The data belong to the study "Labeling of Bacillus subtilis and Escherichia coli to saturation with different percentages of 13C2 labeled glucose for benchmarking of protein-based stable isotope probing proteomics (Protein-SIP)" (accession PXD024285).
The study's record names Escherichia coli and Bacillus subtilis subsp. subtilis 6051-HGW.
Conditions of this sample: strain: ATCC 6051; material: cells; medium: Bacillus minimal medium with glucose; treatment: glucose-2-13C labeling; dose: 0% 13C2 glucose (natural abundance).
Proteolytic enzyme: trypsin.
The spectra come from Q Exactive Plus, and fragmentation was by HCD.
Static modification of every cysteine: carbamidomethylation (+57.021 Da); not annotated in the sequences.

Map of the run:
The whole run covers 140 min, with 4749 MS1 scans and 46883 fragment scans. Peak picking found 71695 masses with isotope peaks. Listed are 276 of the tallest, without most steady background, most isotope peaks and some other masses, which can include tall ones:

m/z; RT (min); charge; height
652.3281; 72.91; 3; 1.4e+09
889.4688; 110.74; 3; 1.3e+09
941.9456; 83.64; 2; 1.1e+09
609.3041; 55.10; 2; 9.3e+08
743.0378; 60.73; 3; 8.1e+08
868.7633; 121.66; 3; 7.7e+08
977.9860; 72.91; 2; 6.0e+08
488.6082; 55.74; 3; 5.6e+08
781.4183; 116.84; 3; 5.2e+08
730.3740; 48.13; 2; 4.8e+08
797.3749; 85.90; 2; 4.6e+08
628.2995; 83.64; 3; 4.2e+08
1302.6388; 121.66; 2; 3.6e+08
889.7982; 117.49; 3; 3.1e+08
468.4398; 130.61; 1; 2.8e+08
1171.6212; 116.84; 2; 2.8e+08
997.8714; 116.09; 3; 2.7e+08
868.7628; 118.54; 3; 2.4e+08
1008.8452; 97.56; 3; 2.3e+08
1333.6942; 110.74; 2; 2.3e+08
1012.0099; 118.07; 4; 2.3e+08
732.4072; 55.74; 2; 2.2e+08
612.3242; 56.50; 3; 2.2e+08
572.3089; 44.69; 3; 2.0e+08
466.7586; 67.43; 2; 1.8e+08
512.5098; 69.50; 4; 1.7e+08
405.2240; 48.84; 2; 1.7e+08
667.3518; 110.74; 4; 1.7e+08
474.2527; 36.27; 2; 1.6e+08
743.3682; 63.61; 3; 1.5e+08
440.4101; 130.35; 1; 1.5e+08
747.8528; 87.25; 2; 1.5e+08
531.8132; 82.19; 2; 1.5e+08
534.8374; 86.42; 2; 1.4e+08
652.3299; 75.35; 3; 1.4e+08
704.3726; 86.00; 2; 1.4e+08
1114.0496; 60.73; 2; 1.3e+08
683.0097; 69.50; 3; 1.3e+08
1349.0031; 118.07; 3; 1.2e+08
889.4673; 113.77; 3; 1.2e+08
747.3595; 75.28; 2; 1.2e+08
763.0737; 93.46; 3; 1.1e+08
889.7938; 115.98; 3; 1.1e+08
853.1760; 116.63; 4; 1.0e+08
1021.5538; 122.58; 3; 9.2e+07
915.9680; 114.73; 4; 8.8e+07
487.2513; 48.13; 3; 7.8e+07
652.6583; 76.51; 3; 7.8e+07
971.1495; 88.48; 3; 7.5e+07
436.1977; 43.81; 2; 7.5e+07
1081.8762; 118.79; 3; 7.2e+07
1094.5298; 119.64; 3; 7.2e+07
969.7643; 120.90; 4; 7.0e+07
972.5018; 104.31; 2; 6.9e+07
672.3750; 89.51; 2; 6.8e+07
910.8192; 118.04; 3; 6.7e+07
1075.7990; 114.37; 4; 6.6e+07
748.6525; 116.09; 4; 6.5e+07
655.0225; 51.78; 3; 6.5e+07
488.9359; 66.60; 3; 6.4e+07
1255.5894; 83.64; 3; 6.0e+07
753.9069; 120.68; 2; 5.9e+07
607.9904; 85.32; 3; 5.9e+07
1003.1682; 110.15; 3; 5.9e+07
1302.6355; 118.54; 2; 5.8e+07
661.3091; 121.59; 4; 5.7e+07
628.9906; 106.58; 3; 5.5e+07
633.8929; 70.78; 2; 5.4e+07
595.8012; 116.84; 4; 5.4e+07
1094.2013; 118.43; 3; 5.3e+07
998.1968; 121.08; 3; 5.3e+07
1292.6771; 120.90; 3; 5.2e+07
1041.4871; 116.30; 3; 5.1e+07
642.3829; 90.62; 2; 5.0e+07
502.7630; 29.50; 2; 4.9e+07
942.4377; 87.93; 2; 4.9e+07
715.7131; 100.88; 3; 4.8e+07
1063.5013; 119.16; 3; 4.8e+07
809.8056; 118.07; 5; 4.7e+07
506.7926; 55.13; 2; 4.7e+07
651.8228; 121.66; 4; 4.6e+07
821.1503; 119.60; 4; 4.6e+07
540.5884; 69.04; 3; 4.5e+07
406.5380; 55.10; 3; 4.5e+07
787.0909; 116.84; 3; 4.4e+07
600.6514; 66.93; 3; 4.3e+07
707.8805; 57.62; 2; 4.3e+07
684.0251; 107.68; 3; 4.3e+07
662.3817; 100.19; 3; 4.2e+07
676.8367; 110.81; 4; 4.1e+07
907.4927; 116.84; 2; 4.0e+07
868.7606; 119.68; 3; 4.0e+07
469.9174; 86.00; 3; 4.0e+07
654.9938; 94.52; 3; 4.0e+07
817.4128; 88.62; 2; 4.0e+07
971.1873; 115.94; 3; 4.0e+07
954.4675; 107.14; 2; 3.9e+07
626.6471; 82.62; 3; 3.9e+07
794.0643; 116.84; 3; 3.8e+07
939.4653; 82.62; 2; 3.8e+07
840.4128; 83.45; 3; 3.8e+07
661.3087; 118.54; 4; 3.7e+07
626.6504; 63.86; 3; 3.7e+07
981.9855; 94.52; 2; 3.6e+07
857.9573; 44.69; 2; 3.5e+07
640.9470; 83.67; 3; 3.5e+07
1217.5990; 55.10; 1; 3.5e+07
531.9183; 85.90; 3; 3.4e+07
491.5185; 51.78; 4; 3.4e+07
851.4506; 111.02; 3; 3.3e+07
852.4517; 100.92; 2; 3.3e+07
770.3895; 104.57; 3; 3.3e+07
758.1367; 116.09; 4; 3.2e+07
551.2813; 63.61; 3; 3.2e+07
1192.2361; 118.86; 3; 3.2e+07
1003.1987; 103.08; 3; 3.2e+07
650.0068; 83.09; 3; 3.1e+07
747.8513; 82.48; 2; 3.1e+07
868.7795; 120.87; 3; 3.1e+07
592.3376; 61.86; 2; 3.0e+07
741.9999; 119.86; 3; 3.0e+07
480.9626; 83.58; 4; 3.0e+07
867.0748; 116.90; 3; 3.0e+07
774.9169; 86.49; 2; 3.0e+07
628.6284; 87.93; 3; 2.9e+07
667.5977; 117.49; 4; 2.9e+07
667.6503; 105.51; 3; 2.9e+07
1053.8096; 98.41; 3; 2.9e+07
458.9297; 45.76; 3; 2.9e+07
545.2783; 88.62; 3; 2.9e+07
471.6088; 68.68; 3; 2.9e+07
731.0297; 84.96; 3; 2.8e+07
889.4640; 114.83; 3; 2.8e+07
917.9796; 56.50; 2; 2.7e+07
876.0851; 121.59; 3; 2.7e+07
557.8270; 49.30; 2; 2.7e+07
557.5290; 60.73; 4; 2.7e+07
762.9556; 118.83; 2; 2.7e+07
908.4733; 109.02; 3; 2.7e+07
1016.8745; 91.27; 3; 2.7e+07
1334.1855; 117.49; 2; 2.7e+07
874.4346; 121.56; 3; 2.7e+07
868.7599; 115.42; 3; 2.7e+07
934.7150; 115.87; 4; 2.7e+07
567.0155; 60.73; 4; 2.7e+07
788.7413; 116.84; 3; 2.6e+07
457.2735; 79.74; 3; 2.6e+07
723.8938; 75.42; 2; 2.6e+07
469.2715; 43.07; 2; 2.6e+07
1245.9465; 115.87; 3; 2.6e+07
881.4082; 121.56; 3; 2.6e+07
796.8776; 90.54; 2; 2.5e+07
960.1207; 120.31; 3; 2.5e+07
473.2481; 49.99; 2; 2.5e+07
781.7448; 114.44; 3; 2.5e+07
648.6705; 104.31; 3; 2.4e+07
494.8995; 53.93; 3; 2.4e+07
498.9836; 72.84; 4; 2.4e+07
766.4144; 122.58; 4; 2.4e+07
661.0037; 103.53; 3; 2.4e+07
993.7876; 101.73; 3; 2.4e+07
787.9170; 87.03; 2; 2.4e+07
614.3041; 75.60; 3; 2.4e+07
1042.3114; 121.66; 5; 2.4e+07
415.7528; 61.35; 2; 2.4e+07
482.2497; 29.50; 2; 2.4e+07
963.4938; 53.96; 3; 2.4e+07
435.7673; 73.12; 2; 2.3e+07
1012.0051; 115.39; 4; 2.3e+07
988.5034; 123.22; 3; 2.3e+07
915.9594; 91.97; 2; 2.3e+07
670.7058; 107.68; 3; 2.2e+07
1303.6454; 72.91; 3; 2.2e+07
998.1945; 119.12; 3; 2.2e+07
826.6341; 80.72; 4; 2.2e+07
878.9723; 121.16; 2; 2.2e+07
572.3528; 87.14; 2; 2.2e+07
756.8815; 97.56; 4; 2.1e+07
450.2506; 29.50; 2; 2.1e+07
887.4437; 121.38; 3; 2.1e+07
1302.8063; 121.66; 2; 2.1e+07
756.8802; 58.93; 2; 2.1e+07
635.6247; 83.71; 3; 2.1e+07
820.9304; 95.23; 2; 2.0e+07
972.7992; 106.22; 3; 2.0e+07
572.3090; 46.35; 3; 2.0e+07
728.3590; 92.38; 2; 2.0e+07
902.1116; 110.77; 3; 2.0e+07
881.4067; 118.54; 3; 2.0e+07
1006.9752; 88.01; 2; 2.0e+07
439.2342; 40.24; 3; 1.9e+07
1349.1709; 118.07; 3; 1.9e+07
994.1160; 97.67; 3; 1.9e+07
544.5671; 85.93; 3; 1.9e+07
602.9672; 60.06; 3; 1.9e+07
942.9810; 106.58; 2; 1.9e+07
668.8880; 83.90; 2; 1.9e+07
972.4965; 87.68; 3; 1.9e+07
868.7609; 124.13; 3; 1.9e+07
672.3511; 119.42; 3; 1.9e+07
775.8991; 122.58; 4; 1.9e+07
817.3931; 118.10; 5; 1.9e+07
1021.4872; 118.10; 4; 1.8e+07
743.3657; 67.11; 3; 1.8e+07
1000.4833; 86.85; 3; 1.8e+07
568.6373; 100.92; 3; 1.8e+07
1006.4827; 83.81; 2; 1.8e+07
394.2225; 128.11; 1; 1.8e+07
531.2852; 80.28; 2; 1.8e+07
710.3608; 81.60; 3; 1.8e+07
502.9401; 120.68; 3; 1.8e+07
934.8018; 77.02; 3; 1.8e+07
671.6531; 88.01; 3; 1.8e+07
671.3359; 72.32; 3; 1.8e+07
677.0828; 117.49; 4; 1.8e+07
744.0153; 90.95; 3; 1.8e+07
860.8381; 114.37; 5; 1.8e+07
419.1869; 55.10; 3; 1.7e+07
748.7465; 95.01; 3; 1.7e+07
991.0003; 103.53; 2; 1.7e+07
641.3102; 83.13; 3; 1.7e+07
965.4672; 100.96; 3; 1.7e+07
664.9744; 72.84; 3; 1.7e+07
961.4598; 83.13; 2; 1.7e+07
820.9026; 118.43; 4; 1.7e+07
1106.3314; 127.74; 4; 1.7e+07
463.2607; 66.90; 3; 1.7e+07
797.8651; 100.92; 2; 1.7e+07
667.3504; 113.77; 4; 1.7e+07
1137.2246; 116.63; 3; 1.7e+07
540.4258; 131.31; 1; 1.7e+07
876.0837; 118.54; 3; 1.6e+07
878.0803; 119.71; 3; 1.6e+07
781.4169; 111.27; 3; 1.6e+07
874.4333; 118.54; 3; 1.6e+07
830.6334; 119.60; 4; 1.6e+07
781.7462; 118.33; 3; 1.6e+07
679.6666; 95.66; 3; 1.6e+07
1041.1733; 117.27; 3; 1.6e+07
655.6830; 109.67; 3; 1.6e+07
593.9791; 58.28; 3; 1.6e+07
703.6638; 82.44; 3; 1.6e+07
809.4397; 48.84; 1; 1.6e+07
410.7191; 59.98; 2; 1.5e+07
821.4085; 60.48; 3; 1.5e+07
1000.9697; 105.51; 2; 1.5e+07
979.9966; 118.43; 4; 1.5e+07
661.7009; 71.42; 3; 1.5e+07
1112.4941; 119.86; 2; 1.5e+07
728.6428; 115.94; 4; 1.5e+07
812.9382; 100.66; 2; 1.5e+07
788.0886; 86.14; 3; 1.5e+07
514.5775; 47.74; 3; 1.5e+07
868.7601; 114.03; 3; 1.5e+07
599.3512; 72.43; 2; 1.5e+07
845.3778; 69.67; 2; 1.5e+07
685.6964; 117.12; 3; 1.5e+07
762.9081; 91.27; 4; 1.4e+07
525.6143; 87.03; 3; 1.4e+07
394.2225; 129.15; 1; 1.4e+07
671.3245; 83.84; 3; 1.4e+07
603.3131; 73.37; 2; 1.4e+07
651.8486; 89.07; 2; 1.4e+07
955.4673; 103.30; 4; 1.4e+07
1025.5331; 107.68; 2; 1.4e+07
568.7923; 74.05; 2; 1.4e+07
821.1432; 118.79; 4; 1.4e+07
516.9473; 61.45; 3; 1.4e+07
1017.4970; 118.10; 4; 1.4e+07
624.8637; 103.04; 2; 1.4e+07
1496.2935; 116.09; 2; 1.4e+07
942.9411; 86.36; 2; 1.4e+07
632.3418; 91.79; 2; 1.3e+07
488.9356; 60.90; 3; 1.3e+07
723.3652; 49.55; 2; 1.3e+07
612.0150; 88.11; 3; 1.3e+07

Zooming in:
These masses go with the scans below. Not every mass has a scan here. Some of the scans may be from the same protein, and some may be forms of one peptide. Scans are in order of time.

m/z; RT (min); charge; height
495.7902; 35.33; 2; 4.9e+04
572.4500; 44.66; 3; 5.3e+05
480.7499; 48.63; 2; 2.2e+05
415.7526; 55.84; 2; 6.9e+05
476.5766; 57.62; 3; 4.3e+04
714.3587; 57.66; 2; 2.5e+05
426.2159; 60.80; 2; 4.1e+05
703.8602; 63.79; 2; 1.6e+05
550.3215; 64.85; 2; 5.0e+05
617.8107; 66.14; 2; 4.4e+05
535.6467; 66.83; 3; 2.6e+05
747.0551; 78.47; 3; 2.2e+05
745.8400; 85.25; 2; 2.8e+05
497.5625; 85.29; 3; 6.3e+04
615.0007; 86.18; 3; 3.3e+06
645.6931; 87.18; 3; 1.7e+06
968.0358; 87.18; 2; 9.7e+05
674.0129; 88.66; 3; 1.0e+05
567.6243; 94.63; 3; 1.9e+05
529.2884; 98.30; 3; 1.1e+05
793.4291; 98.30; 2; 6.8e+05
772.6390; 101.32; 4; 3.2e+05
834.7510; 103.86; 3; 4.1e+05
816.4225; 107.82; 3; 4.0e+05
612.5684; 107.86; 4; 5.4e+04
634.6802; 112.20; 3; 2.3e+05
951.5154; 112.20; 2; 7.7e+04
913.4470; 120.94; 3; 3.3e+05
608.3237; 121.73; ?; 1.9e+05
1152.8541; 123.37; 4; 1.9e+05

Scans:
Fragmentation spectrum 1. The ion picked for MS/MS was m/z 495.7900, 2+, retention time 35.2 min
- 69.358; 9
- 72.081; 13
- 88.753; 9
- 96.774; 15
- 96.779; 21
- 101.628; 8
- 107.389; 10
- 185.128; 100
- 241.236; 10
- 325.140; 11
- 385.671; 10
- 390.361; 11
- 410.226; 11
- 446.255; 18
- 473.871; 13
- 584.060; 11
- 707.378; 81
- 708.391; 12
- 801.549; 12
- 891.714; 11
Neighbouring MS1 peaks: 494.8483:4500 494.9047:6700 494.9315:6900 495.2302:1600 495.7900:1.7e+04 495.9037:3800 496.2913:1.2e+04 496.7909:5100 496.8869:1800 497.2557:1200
Peak annotations:
- 72.081: imm. V
- 185.128: b2
- 707.378: y6
First choice: AIVPSYGRK (prob. 90%)
Protein: Malate:quinone oxidoreductase (mqo, Q8XE45, Escherichia coli)

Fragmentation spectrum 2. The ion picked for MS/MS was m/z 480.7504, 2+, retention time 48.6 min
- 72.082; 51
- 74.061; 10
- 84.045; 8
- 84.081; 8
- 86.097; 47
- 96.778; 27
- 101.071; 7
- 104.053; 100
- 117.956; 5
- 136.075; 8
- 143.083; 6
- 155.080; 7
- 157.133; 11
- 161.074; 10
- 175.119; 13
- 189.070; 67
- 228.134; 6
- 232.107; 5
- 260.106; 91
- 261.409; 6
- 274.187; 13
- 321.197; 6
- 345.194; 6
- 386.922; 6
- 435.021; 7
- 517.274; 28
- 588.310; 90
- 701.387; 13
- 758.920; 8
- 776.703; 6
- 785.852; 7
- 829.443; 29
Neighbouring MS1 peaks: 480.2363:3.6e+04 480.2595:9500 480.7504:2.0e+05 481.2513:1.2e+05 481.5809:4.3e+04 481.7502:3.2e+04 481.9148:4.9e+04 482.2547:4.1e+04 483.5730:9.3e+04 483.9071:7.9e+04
Peak annotations:
- 72.082: imm. V
- 84.045: imm. E-H2O
- 86.097: imm. L/I
- 104.053: imm. M
- 161.074: a2
- 175.119: y1
- 189.070: b2
- 260.106: b3
- 274.187: y2
- 517.274: y4
- 588.310: y5
- 701.387: y6
First choice: MGALANEVR (prob. 99%)
Protein: Phenylalanine--tRNA ligase alpha subunit (pheS, P17921)

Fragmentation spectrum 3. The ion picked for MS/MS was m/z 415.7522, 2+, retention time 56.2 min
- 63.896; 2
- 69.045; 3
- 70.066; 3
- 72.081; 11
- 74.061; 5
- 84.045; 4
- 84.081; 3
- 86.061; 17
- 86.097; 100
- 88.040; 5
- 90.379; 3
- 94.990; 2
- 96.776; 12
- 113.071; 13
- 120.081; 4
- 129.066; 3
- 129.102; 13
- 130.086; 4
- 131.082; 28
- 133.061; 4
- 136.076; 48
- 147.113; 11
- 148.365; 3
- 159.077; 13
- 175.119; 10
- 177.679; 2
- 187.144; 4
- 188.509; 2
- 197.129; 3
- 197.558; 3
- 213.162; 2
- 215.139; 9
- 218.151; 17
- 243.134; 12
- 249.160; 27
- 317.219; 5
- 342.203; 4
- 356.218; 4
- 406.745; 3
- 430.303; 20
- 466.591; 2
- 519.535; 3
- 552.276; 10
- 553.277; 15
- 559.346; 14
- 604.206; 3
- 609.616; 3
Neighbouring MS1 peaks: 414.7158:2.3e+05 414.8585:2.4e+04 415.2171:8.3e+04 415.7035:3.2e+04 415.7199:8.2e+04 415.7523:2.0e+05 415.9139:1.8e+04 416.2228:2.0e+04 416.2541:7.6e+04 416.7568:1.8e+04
Peak annotations:
- 72.081: imm. V
- 74.061: imm. T
- 84.045: imm. E-H2O
- 84.081: imm. K-NH3
- 86.097: imm. L/I
- 129.102: y1-H2O
- 130.086: y1-NH3
- 131.082: a2
- 147.113: y1
- 159.077: b2
- 187.144: int(TL-CO)
- 197.129: int(TL-H2O)
- 213.162: int(LV)
- 215.139: int(TL)
- 218.151: y2
- 243.134: int(LE)
- 317.219: y3
- 342.203: int(ELV)
- 356.218: int(LEL)
- 406.745: precursor-H2O 2+
- 430.303: y4
- 559.346: y5
First choice: GTLELVAK (prob. 99%)
Protein: Phenylalanine--tRNA ligase alpha subunit (pheS, P17921)

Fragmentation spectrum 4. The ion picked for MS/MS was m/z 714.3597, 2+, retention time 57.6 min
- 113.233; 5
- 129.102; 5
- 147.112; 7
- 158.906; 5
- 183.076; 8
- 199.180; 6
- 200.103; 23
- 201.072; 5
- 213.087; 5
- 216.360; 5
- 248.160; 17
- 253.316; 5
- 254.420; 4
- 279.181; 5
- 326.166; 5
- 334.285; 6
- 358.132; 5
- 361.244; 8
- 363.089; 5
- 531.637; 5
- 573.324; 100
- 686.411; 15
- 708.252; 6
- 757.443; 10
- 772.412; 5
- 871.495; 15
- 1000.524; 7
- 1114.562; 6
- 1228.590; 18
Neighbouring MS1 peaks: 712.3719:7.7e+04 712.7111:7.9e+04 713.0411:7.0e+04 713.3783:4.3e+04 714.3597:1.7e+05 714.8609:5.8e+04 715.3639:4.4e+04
Peak annotations:
- 129.102: y1-H2O
- 147.112: y1
- 183.076: b2-NH3
- 200.103: b2
- 213.087: int(PD)
- 248.160: y2
- 358.132: int(NNE)
- 361.244: y3
- 573.324: y5
- 686.411: y6
- 757.443: y7
- 871.495: y8
- 1000.524: y9
- 1114.562: y10
First choice: AQNNENALPDITK (prob. 99%)
Protein: Uncharacterized protein YndB (yndB, O31806)

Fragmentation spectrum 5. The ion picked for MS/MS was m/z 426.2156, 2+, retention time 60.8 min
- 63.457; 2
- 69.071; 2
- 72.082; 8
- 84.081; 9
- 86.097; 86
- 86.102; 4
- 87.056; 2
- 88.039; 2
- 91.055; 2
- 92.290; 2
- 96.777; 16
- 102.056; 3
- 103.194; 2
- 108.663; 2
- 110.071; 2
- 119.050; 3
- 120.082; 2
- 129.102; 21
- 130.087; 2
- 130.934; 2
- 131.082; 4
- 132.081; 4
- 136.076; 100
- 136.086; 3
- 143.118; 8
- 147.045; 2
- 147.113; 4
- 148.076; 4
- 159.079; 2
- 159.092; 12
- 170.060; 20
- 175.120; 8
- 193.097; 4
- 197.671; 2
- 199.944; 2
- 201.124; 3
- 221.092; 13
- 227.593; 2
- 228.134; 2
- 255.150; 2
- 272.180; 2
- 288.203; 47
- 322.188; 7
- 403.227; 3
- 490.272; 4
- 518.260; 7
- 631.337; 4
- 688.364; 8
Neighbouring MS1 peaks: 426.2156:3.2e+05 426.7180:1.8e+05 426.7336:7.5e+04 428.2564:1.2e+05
Peak annotations:
- 86.097: imm. L/I
- 88.039: imm. D
- 136.076: imm. Y
- 175.120: y1
- 193.097: a2
- 221.092: b2
- 288.203: y2
- 403.227: y3
- 518.260: y4
- 631.337: y5
- 688.364: y6
First choice: YGIDDIR (prob. 99%)
Protein: Phenylalanine--tRNA ligase alpha subunit (pheS, P17921)

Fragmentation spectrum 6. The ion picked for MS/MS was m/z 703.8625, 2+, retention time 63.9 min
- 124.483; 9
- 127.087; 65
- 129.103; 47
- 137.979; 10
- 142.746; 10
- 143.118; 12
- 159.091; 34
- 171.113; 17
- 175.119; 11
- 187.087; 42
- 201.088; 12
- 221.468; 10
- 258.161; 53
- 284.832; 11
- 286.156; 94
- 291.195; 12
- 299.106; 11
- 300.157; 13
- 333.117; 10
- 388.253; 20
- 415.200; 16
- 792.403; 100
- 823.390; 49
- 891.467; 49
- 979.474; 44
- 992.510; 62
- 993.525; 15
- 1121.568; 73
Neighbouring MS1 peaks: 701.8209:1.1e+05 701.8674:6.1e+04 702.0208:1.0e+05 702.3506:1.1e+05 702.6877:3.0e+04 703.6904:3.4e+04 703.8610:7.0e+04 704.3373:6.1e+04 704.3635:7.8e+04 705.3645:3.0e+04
Peak annotations:
- 129.103: y1-H2O
- 143.118: int(GI-CO)
- 159.091: imm. W
- 171.113: int(GI)
- 258.161: a2
- 286.156: b2
- 388.253: y4
- 415.200: b3
- 792.403: y8
- 891.467: y9
- 992.510: y10
- 1121.568: y11
First choice: VWETVSTSEGIAK (prob. 90%)
Protein: Uncharacterized protein YndB (yndB, O31806)

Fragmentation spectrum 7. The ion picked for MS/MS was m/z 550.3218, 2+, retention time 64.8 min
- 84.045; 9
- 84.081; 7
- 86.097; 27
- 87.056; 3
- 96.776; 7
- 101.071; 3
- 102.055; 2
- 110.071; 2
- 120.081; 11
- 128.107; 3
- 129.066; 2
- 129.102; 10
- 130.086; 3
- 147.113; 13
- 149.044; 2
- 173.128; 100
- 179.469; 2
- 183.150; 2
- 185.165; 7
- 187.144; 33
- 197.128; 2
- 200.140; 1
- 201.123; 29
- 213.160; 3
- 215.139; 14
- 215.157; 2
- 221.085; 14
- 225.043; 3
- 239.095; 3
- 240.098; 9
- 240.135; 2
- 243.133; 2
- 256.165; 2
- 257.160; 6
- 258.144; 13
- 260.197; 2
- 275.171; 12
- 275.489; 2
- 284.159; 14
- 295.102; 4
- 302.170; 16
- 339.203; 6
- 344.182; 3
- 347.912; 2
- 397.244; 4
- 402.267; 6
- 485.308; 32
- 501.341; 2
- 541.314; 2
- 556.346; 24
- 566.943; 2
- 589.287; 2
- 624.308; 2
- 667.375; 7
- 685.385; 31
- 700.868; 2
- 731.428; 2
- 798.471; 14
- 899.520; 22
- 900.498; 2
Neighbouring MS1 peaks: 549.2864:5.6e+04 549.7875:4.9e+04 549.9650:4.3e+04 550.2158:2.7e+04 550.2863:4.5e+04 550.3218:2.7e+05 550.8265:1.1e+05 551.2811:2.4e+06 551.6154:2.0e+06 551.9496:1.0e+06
Peak annotations:
- 84.045: imm. E-H2O
- 84.081: imm. K-NH3
- 86.097: imm. L/I
- 101.071: imm. Q
- 102.055: imm. E
- 129.102: y1-H2O
- 130.086: y1-NH3
- 147.113: y1
- 173.128: a2
- 187.144: int(IT-CO)
- 197.128: int(IT-H2O)
- 201.123: b2
- 215.139: int(IT)
- 243.133: int(LE)
- 257.160: y2-H2O
- 258.144: y2-NH3
- 275.171: y2
- 284.159: b3-H2O
- 302.170: b3
- 339.203: int(PIQ)
- 344.182: int(TLE)
- 397.244: b4-H2O
- 485.308: y4
- 541.314: precursor-H2O 2+
- 556.346: y5
- 667.375: y6-H2O
- 685.385: y6
- 798.471: y7
- 899.520: y8
First choice: SITLEAPIQK (prob. 99%)
Protein: Uncharacterized protein YndB (yndB, O31806)

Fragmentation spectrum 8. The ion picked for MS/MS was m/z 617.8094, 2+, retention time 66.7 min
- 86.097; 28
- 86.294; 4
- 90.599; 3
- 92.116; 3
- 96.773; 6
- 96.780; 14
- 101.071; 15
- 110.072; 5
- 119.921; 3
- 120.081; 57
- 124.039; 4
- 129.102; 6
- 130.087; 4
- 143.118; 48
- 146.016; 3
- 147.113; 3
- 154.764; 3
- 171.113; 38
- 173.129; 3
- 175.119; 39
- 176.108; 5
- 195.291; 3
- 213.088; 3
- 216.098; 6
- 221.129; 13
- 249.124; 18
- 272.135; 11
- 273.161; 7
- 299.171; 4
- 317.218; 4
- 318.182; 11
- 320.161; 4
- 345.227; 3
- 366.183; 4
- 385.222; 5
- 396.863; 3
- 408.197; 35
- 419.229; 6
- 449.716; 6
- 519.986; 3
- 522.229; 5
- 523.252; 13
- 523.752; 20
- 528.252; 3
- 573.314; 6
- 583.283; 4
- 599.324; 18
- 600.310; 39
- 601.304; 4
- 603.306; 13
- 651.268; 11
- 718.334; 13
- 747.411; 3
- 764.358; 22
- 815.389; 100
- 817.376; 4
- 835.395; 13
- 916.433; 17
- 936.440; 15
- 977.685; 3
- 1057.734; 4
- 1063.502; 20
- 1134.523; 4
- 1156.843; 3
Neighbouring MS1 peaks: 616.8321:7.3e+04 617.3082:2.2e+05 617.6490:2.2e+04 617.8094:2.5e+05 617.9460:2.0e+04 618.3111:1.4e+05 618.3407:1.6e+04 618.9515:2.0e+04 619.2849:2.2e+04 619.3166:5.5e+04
Peak annotations:
- 86.097: imm. L/I
- 101.071: imm. Q
- 143.118: a2
- 171.113: b2
- 175.119: y1
- 272.135: y2-H2O
- 299.171: b3
- 522.229: y4
- 523.752: y9-H2O 2+
- 651.268: y5
- 764.358: y6
- 817.376: y7-H2O
- 835.395: y7
- 936.440: y8
First choice: GIQTALEMTDR (prob. 90%)
Protein: RsbT co-antagonist protein RsbRA (rsbRA, P42409)
Likely also present: VAFTPDEEIGR (2+), giving b3 318.182, b4 419.229, y5 603.306, y6 718.334, y7 815.389, y8 916.433, y9 1063.502

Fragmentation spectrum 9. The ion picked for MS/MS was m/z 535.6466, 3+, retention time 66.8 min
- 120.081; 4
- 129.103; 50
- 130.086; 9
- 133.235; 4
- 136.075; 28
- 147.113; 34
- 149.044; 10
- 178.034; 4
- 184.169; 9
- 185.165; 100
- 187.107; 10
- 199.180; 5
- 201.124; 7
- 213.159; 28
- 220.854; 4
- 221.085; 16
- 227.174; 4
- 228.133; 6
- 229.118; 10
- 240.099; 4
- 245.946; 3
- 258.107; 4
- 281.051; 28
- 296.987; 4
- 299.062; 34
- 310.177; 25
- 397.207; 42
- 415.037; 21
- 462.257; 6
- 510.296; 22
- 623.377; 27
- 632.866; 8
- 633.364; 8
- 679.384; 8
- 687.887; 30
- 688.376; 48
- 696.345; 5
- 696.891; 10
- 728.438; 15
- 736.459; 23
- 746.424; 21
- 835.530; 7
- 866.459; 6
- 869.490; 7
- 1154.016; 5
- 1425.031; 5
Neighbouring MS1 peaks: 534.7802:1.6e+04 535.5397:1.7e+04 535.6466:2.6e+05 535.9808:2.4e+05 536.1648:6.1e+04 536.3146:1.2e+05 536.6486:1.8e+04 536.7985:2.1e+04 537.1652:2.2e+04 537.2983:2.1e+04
Peak annotations:
- 129.103: y1-H2O
- 130.086: y1-NH3
- 136.075: imm. Y
- 147.113: y1
- 185.165: a2
- 199.180: int(II-CO)
- 201.124: int(IS)
- 213.159: b2
- 227.174: int(II)
- 228.133: int(VQ)
- 240.099: int(QE-H2O)
- 258.107: int(QE)
- 310.177: y2
- 397.207: y3
- 510.296: y4
- 623.377: y5
- 632.866: y11 2+
- 633.364: y11 2+ isotope
- 687.887: y12-H2O 2+
- 688.376: y12-NH3 2+
- 696.891: y12 2+
- 736.459: y6
- 746.424: y13 2+
- 835.530: y7
First choice: LVQEGDKVIIISYK (prob. 99%)
Protein: Aspartate 1-decarboxylase (panD, P52999)

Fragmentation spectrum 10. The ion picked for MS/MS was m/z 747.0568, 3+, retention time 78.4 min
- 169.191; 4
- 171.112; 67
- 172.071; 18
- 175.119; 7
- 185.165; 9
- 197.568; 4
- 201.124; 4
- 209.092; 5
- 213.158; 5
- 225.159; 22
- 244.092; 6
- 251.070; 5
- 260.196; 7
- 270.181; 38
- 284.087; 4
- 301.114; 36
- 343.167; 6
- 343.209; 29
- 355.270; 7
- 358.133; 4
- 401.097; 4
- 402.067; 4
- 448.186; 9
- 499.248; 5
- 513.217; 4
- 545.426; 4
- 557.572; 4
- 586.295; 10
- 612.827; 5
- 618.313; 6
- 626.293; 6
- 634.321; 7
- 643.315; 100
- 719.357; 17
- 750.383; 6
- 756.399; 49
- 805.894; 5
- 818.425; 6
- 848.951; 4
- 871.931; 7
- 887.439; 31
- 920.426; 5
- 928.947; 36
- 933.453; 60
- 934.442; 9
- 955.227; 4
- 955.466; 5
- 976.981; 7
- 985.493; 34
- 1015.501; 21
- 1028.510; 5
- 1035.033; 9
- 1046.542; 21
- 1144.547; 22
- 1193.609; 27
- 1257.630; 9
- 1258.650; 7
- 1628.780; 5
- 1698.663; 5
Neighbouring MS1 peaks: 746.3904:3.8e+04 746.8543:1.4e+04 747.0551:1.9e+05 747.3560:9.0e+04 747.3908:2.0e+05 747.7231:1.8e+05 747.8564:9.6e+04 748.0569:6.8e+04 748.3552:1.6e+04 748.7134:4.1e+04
Peak annotations:
- 171.112: b2
- 172.071: int(GN)
- 175.119: y1
- 185.165: int(VL-CO)
- 213.158: int(VL)
- 244.092: int(DQ)
- 270.181: b3
- 301.114: int(GNE)
- 343.209: y3
- 358.133: int(NDQ)
- 499.248: y9-H2O 2+
- 586.295: y5
- 612.827: b11 2+
- 626.293: y6-NH3
- 643.315: y6
- 750.383: y13 2+
- 756.399: y7
- 805.894: y14-NH3 2+
- 818.425: b15-H2O 2+
- 871.931: y15 2+
- 887.439: y8
- 920.426: y16-NH3 2+
- 928.947: y16 2+
- 976.981: y17-NH3 2+
- 985.493: y17 2+
- 1015.501: y9
- 1035.033: y18 2+
- 1144.547: y10
- 1257.630: y11
First choice: VAVLNDQNKIEQMLGNEPAR (prob. 99%)
Protein: Aspartate 1-decarboxylase (panD, P52999)

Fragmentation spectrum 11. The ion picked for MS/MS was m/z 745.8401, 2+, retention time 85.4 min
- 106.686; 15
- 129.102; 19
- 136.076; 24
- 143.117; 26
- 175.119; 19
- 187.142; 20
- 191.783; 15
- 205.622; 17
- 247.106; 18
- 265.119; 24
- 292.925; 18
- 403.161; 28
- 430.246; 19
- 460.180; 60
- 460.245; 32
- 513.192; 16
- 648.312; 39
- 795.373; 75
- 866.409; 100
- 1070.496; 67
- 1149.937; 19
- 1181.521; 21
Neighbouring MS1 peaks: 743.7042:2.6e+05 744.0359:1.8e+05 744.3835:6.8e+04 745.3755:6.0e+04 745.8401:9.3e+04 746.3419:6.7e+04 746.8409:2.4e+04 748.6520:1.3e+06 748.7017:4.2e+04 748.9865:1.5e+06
Peak annotations:
- 136.076: imm. Y
- 175.119: y1
- 265.119: a2
- 403.161: b3-H2O
- 460.180: b4-H2O
- 460.245: y4
- 648.312: y6
- 795.373: y7
- 866.409: y8
- 1070.496: y10
- 1181.521: y11-NH3
First choice: EYQGFAFGMGVER (prob. 99%)
Protein: Phenylalanine--tRNA ligase alpha subunit (pheS, P17921)

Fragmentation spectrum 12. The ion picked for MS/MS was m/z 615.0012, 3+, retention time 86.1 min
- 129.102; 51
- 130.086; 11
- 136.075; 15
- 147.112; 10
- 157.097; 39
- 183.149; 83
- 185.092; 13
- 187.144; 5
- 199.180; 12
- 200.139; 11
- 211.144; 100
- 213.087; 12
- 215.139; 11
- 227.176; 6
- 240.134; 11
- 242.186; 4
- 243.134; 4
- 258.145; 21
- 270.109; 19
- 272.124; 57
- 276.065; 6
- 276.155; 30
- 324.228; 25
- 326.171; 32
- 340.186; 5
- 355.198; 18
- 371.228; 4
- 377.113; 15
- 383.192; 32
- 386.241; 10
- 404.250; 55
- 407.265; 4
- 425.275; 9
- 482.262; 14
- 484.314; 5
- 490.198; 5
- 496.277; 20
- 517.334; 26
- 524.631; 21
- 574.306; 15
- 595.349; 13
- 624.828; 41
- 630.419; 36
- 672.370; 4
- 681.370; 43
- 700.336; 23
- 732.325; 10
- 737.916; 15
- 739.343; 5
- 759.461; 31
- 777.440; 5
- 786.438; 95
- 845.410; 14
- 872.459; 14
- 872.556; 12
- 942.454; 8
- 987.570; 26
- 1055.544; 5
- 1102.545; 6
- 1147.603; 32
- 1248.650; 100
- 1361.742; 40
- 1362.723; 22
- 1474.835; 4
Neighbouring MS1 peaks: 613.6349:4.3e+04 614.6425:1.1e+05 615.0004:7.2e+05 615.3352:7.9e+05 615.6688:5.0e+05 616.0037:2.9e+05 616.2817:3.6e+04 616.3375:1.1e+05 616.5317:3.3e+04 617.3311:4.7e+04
Peak annotations:
- 129.102: a2
- 130.086: y1-NH3
- 147.112: y1
- 157.097: b2
- 183.149: int(PL-CO)
- 185.092: int(DP-CO)
- 187.144: int(IT-CO)
- 199.180: int(LI-CO)
- 211.144: int(PL)
- 213.087: int(DP)
- 215.139: int(IT)
- 227.176: int(LI)
- 242.186: int(IK)
- 243.134: int(LE)
- 258.145: y2-H2O
- 270.109: int(GDP)
- 272.124: b3
- 276.065: int(CD)
- 276.155: y2
- 324.228: int(PLI)
- 326.171: int(DPL)
- 371.228: y6-H2O 2+
- 377.113: int(TCD)
- 383.192: int(GDPL)
- 386.241: y3-H2O
- 404.250: y3
- 425.275: int(PLIT)
- 482.262: b5
- 484.314: int(ELIK)
- 490.198: int(ITCD)
- 517.334: y4
- 524.631: y13 3+
- 574.306: y9 2+
- 595.349: b6
- 624.828: y10 2+
- 630.419: y5
- 672.370: y11-H2O 2+
- 681.370: y11 2+
- 700.336: int(PLITCD)
- 737.916: y12 2+
- 759.461: y6
- 777.440: y13-H2O 2+
- 786.438: y13 2+
- 872.459: y15 2+
- 987.570: y8
- 1147.603: y9
- 1248.650: y10
- 1361.742: y11
First choice: VGDPLITCDLELIKEK (prob. 99%)
Protein: Phosphotransferase enzyme IIA component PtsA (ptsA, P50829)

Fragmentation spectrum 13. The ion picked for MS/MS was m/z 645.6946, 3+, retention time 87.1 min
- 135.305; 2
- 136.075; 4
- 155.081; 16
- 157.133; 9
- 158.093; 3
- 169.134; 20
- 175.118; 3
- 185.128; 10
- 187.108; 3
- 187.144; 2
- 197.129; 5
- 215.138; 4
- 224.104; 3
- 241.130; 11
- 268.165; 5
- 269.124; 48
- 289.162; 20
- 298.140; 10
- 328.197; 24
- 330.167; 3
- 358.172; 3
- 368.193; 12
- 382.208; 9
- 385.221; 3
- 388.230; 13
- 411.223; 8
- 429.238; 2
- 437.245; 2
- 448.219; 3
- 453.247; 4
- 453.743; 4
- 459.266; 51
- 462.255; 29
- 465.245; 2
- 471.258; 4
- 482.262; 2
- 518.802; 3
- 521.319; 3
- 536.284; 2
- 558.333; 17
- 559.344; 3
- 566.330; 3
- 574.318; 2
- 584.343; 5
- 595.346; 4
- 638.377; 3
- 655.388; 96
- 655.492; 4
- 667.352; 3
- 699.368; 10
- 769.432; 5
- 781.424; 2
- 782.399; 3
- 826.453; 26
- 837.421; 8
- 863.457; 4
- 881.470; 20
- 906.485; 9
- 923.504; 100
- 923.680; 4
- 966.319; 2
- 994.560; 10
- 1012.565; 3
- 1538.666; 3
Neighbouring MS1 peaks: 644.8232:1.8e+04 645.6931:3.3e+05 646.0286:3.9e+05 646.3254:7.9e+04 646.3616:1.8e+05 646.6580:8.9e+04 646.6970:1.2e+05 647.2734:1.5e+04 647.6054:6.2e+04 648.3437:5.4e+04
Peak annotations:
- 155.081: int(PG)
- 157.133: a2
- 158.093: y1-NH3
- 169.134: int(PV-CO)
- 175.118: y1
- 185.128: b2
- 187.144: int(TI-CO)
- 197.129: int(PV)
- 215.138: int(TI)
- 268.165: int(LPG)
- 269.124: int(PGN)
- 289.162: y3
- 328.197: y7 2+
- 330.167: int(TID)
- 358.172: int(AGQT)
- 368.193: int(GNPV)
- 382.208: int(LPGN)
- 385.221: y8 2+
- 388.230: y4
- 453.247: b5-H2O
- 453.743: y10-NH3 2+
- 459.266: y5
- 462.255: y10 2+
- 465.245: int(PGNPV)
- 471.258: b5
- 518.802: y11 2+
- 536.284: int(PGNPVA)
- 558.333: y6
- 566.330: b6-H2O
- 584.343: b6
- 655.388: y7
- 699.368: b7
- 769.432: y8
- 826.453: y9
- 881.470: b9-H2O
- 906.485: y10-NH3
- 923.504: y10
- 994.560: b10-H2O
- 1012.565: b10
First choice: LAGQTIDVTLPGNPVAVGGR (prob. 99%)
Protein: Phenylalanine--tRNA ligase alpha subunit (pheS, P17921)

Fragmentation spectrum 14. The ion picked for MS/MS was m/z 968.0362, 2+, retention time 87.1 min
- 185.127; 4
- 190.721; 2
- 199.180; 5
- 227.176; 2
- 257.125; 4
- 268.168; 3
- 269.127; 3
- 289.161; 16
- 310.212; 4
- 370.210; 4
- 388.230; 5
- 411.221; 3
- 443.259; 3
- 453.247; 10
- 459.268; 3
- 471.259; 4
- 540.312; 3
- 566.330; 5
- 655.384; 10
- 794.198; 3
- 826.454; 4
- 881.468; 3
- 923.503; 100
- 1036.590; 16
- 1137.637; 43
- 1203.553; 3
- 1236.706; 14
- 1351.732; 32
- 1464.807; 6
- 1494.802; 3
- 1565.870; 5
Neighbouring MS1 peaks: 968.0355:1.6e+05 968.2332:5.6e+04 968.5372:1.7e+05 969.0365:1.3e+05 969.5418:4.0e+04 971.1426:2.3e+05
Same neutral mass as scan 13, at another charge and at about the same time. The peaks in common include scan 13's b2, b5, y3, y4, y5, y7, y9 and y10.
Peak annotations:
- 185.127: b2
- 257.125: int(AGQ)
- 268.168: int(LPG)
- 269.127: int(PGN)
- 289.161: y3
- 370.210: b4
- 388.230: y4
- 443.259: a5
- 453.247: b5-H2O
- 459.268: y5
- 471.259: b5
- 566.330: b6-H2O
- 655.384: y7
- 826.454: y9
- 881.468: b9-H2O
- 923.503: y10
- 1036.590: y11
- 1137.637: y12
- 1236.706: y13
- 1351.732: y14
- 1464.807: y15
- 1565.870: y16
First choice: LAGQTIDVTLPGNPVAVGGR (prob. 99%)
Protein: Phenylalanine--tRNA ligase alpha subunit (pheS, P17921)

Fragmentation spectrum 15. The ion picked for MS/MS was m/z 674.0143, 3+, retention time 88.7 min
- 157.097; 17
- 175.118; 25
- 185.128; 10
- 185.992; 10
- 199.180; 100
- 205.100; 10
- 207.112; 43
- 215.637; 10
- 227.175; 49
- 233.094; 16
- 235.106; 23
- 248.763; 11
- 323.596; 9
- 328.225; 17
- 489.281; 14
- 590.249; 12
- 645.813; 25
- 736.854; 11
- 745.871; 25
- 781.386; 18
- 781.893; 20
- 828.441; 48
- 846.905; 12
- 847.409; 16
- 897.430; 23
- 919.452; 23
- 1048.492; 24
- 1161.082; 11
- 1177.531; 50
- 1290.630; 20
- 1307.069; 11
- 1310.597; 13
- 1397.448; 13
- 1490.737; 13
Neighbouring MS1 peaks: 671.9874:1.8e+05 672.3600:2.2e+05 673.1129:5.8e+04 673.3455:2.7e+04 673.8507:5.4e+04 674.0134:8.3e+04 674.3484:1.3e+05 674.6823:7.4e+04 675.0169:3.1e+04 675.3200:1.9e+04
Peak annotations:
- 175.118: y1
- 199.180: a2
- 205.100: int(TM-CO)
- 227.175: b2
- 233.094: int(TM)
- 328.225: b3
- 489.281: y4
- 645.813: y11 2+
- 736.854: y13-H2O 2+
- 745.871: y13 2+
- 781.386: y14 2+
- 781.893: y14 2+ isotope
- 846.905: y15 2+
- 847.409: y15 2+ isotope
- 897.430: y16 2+
- 919.452: y8
- 1048.492: y9
- 1177.531: y10
- 1290.630: y11
- 1490.737: y13
First choice: LLTMASLIEEEATEKADR (prob. 99%)
Protein: Endolytic murein transglycosylase (mltG, O34758)

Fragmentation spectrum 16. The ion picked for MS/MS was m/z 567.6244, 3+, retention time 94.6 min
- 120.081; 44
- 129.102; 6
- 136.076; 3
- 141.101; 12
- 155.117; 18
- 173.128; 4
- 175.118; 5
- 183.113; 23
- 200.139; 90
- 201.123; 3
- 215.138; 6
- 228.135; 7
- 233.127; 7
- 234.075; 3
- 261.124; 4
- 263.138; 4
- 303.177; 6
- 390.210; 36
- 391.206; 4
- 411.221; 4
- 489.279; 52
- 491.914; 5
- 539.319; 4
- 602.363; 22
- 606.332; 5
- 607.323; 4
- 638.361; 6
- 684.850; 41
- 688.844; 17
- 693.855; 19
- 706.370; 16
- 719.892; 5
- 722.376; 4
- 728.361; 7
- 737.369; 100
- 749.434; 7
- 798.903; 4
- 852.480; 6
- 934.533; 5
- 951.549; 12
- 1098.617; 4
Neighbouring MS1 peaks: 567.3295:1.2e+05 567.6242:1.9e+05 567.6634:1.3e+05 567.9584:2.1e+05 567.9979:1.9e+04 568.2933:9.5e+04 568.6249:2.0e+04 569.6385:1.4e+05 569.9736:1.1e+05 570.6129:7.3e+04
Peak annotations: no assignments
First choice: unknown

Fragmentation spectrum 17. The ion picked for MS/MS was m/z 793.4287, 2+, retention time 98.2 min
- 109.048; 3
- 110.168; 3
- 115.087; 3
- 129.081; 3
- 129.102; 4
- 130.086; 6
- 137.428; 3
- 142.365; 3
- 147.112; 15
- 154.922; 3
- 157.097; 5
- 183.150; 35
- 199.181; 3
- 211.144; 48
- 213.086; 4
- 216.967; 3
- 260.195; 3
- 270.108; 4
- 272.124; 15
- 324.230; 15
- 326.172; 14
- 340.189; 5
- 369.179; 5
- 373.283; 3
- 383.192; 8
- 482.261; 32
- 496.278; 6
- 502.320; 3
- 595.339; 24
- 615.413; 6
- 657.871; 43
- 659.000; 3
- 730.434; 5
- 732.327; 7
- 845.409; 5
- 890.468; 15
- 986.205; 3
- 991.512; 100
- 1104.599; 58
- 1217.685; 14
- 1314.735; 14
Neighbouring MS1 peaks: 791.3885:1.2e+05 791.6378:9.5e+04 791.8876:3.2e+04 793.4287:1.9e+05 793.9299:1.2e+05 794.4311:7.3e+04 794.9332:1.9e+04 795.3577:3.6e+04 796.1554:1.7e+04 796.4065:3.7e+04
Against scan 12, the neutral mass is about 257.14 Da lighter. Shared peaks include that scan's b2, b3, b5, b6 and y1. Moved by the same mass: scan 12's y4 to 260.195 (y2 here), y5 to 373.283 (y3 here), y6 to 502.320 (y4 here), y8 to 730.434 (y6 here), y9 to 890.468 (y7 here).
Peak annotations:
- 129.102: a2
- 130.086: y1-NH3
- 147.112: y1
- 157.097: b2
- 183.150: int(PL-CO)
- 211.144: int(PL)
- 213.086: int(DP)
- 260.195: y2
- 270.108: int(GDP)
- 272.124: b3
- 324.230: int(PLI)
- 326.172: int(DPL)
- 369.179: b4
- 373.283: y3
- 383.192: int(GDPL)
- 482.261: b5
- 502.320: y4
- 595.339: b6
- 615.413: y5
- 657.871: y11 2+
- 730.434: y6
- 890.468: y7
- 991.512: y8
- 1104.599: y9
- 1217.685: y10
- 1314.735: y11
First choice: VGDPLITCDLELIK (prob. 99%)
Protein: Phosphotransferase enzyme IIA component PtsA (ptsA, P50829)

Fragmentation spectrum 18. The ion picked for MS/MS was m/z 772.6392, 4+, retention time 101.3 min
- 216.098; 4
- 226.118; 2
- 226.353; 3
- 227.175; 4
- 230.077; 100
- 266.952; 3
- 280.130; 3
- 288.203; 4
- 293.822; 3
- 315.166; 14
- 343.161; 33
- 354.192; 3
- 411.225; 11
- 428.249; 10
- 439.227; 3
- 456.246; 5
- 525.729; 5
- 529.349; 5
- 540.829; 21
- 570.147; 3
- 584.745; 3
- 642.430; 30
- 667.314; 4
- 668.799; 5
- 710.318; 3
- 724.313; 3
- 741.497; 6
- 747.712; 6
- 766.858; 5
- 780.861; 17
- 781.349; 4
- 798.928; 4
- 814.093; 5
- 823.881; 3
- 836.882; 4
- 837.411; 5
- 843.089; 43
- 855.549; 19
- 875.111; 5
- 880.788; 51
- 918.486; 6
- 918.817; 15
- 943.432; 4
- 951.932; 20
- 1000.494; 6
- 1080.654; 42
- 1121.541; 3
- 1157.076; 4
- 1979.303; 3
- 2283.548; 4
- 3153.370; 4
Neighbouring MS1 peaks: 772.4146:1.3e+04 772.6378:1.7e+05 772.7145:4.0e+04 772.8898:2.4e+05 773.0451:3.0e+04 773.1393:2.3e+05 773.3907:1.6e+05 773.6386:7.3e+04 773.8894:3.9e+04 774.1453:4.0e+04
Peak annotations: no assignments
First choice: unassigned

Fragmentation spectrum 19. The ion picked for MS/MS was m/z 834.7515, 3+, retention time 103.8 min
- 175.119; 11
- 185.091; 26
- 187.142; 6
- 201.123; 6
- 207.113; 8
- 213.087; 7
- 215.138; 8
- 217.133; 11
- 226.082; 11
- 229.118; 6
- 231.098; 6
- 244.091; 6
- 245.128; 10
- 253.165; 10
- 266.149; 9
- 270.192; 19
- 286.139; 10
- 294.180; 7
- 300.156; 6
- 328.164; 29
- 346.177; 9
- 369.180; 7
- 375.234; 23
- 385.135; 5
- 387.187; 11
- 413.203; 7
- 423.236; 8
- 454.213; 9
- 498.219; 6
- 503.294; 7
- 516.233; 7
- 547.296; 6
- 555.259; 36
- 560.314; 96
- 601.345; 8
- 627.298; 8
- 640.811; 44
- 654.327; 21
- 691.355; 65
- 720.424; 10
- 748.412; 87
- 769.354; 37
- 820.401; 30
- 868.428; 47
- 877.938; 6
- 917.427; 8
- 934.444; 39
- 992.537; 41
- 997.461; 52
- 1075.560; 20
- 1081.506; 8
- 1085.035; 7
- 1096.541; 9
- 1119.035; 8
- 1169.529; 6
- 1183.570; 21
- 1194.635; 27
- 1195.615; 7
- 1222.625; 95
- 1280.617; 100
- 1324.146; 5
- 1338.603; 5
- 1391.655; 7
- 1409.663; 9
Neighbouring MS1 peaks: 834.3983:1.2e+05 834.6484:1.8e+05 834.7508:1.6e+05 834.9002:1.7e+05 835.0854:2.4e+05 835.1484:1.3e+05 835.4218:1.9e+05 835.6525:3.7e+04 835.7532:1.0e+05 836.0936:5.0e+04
Peak annotations:
- 175.119: b3-H2O 2+
- 185.091: int(PS)
- 201.123: int(VT)
- 213.087: int(TE-H2O)
- 217.133: int(FP-CO)
- 229.118: int(VE)
- 231.098: int(TE)
- 245.128: int(FP)
- 253.165: b2-NH3
- 270.192: b2
- 294.180: y2
- 328.164: int(PFT-H2O)
- 346.177: int(PFT)
- 413.203: int(EPSV)
- 423.236: b7 2+
- 454.213: y3
- 547.296: b9 2+
- 555.259: y4
- 601.345: b5
- 627.298: int(PSVEVD)
- 640.811: y11 2+
- 654.327: y5
- 748.412: b6
- 769.354: y6
- 868.428: y7
- 992.537: b8
- 997.461: y8
- 1075.560: b9-H2O
- 1096.541: y9
- 1183.570: y10
- 1194.635: a10
- 1222.625: b10
- 1280.617: y11
- 1391.655: y12-H2O
- 1409.663: y12
First choice: LRPSFFPFTEPSVEVDVTCFK (prob. 99%)
Protein: Phenylalanine--tRNA ligase alpha subunit (pheS, P17921)

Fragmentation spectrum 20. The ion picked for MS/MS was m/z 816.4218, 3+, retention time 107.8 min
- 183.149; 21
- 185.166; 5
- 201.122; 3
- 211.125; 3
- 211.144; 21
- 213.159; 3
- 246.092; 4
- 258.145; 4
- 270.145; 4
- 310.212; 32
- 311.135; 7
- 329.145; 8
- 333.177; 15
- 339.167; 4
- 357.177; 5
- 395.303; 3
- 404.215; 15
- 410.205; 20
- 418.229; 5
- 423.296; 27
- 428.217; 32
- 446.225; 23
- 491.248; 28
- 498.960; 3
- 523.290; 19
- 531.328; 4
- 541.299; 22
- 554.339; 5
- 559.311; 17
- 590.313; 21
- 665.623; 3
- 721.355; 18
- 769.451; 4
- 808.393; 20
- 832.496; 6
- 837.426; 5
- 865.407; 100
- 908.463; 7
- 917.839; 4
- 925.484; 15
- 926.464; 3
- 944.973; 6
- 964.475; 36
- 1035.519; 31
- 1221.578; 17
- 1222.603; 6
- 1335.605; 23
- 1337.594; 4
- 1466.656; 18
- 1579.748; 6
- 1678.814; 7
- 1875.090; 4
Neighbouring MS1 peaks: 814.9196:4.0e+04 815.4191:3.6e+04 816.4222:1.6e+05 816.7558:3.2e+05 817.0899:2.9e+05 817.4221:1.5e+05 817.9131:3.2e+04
Peak annotations:
- 183.149: int(IP-CO)
- 185.166: int(VI-CO)
- 201.122: int(TV)
- 211.144: int(IP)
- 213.159: int(VI)
- 246.092: int(MN)
- 258.145: y2-H2O
- 310.212: int(VIP)
- 329.145: b4-H2O
- 333.177: y3
- 357.177: int(GEAV)
- 404.215: y4
- 418.229: a5
- 423.296: int(VIPI)
- 428.217: b5-H2O
- 446.225: b5
- 491.248: y5
- 541.299: b6-H2O
- 554.339: int(PIVIM)
- 559.311: b6
- 590.313: y6
- 721.355: y7
- 769.451: b8
- 808.393: y8
- 865.407: y9
- 944.973: y19 2+
- 964.475: y10
- 1035.519: y11
- 1221.578: y13
- 1335.605: y14
- 1466.656: y15
- 1579.748: y16
- 1678.814: y17
First choice: ASSTVIPIVIMNGEAVGSMVSAGEK (prob. 99%)
Protein: Phosphotransferase enzyme IIA component PtsA (ptsA, P50829)

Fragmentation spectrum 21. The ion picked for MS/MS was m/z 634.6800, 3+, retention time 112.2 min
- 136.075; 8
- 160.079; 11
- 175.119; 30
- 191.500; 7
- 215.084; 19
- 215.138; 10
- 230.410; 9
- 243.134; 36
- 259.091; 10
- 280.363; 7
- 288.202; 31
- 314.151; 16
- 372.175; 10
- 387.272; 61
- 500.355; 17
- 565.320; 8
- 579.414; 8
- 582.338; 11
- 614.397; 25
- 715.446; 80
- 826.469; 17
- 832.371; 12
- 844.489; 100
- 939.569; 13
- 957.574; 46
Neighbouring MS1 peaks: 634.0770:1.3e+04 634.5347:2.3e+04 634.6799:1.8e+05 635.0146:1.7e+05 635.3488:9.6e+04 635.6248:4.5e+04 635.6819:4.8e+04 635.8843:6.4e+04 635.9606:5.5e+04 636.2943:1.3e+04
Peak annotations:
- 175.119: y1
- 215.084: b2-H2O
- 215.138: int(LE-CO)
- 243.134: int(LE)
- 259.091: int(EE)
- 288.202: y2
- 314.151: b3-H2O
- 372.175: int(LEE)
- 387.272: y3
- 500.355: y4
- 614.397: y5
- 715.446: y6
- 826.469: y7-H2O
- 832.371: b7
- 844.489: y7
- 939.569: y8-H2O
- 957.574: y8
First choice: MTVLEEELLETNLVIR (prob. 99%)
Protein: Uncharacterized protein YqzD (yqzD, O32022)

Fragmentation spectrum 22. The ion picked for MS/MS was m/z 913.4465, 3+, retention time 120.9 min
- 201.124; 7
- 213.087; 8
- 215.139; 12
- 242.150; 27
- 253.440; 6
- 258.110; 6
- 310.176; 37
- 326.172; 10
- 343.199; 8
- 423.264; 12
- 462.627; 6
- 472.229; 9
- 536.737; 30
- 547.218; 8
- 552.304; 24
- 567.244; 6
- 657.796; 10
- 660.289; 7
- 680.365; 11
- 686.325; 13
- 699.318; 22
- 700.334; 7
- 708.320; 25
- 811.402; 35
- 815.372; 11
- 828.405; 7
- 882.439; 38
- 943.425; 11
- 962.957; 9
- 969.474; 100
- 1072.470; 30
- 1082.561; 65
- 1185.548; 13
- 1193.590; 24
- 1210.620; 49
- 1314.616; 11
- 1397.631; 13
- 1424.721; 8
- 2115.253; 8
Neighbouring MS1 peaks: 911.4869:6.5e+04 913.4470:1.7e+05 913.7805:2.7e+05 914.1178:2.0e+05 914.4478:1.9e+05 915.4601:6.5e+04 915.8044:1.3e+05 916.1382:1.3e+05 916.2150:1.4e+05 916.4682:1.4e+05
Peak annotations:
- 201.124: int(LS)
- 213.087: b2
- 215.139: int(TL)
- 242.150: int(LQ)
- 258.110: int(EQ)
- 310.176: y2
- 343.199: int(KDV)
- 423.264: y3
- 472.229: b4
- 536.737: b9 2+
- 552.304: y4
- 657.796: b11 2+
- 680.365: y5
- 686.325: b6
- 699.318: b12-H2O 2+
- 700.334: int(PMKDVE)
- 708.320: b12 2+
- 811.402: y6
- 815.372: b7
- 882.439: y7
- 943.425: b8
- 969.474: y8
- 1072.470: b9
- 1082.561: y9
- 1185.548: b10
- 1193.590: y10-NH3
- 1210.620: y10
- 1397.631: b12-H2O
- 1424.721: y12
First choice: DPMKDVEQELETLQLSAMQEIYK (prob. 99%)
Protein: Uncharacterized protein YqzD (yqzD, O32022)

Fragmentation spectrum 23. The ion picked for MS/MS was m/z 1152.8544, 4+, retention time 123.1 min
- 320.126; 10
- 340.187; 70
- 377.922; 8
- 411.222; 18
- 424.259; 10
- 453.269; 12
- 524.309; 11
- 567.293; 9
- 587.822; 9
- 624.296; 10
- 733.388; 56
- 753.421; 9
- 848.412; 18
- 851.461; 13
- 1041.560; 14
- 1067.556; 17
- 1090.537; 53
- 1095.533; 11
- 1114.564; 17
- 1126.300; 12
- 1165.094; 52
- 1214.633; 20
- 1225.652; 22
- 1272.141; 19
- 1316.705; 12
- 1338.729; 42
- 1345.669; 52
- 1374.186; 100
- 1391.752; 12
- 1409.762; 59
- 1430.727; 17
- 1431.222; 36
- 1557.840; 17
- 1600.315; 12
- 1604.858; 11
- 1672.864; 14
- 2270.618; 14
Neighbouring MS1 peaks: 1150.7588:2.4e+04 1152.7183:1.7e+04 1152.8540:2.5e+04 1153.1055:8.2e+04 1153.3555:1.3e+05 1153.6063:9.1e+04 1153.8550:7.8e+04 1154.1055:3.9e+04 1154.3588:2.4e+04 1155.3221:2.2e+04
Peak annotations: no assignments
First choice: no reliable match

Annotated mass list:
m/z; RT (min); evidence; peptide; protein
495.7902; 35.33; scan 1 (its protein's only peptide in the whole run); AIVPSYGRK; mqo (rests on one peptide)
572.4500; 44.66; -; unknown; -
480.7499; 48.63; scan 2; MGALANEVR; pheS
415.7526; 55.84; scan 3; GTLELVAK; pheS
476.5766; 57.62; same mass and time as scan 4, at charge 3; AQNNENALPDITK; yndB
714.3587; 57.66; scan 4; AQNNENALPDITK; yndB
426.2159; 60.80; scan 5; YGIDDIR; pheS
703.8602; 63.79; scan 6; VWETVSTSEGIAK; yndB
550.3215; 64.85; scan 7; SITLEAPIQK; yndB
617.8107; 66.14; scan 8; GIQTALEMTDR; rsbRA
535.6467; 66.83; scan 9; LVQEGDKVIIISYK; panD
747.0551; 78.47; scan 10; VAVLNDQNKIEQMLGNEPAR; panD
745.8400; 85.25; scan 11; EYQGFAFGMGVER; pheS
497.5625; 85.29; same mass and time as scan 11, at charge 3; EYQGFAFGMGVER; pheS
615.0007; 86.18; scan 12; VGDPLITCDLELIKEK; ptsA
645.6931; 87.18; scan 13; LAGQTIDVTLPGNPVAVGGR; pheS
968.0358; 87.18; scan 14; LAGQTIDVTLPGNPVAVGGR; pheS
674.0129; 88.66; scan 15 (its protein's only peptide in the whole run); LLTMASLIEEEATEKADR; mltG (rests on one peptide)
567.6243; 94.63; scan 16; unknown; -
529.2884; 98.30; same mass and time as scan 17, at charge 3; VGDPLITCDLELIK; ptsA
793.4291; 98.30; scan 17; VGDPLITCDLELIK; ptsA
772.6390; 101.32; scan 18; unknown; -
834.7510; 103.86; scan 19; LRPSFFPFTEPSVEVDVTCFK; pheS
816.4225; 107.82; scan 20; ASSTVIPIVIMNGEAVGSMVSAGEK; ptsA
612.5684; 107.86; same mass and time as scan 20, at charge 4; ASSTVIPIVIMNGEAVGSMVSAGEK; ptsA
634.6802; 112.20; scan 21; MTVLEEELLETNLVIR; yqzD
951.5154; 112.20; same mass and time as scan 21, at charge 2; MTVLEEELLETNLVIR; yqzD
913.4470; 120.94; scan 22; DPMKDVEQELETLQLSAMQEIYK; yqzD
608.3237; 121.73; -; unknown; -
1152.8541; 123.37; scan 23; unknown; -

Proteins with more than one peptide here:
- Scans 2, 3, 5, 11, 13, 14 and 19: 6 peptides of Phenylalanine--tRNA ligase alpha subunit (pheS, P17921). These scans cover residues 57-65, 88-107, 229-236, 247-267, 304-316 and 322-328 of its 344 residues.
- Scans 4, 6 and 7: 3 peptides of Uncharacterized protein YndB (yndB, O31806). These scans cover residues 2-37 of its 144 residues.
- Scans 9 and 10: 2 peptides of Aspartate 1-decarboxylase (panD, P52999). These scans cover residues 78-91 and 105-124 of its 127 residues.
- Scans 12, 17 and 20: 3 peptides of Phosphotransferase enzyme IIA component PtsA (ptsA, P50829). These scans cover residues 113-153 of its 168 residues.
- Scans 21 and 22: 2 peptides of Uncharacterized protein YqzD (yqzD, O32022). These scans cover residues 24-46 and 51-66 of its 117 residues.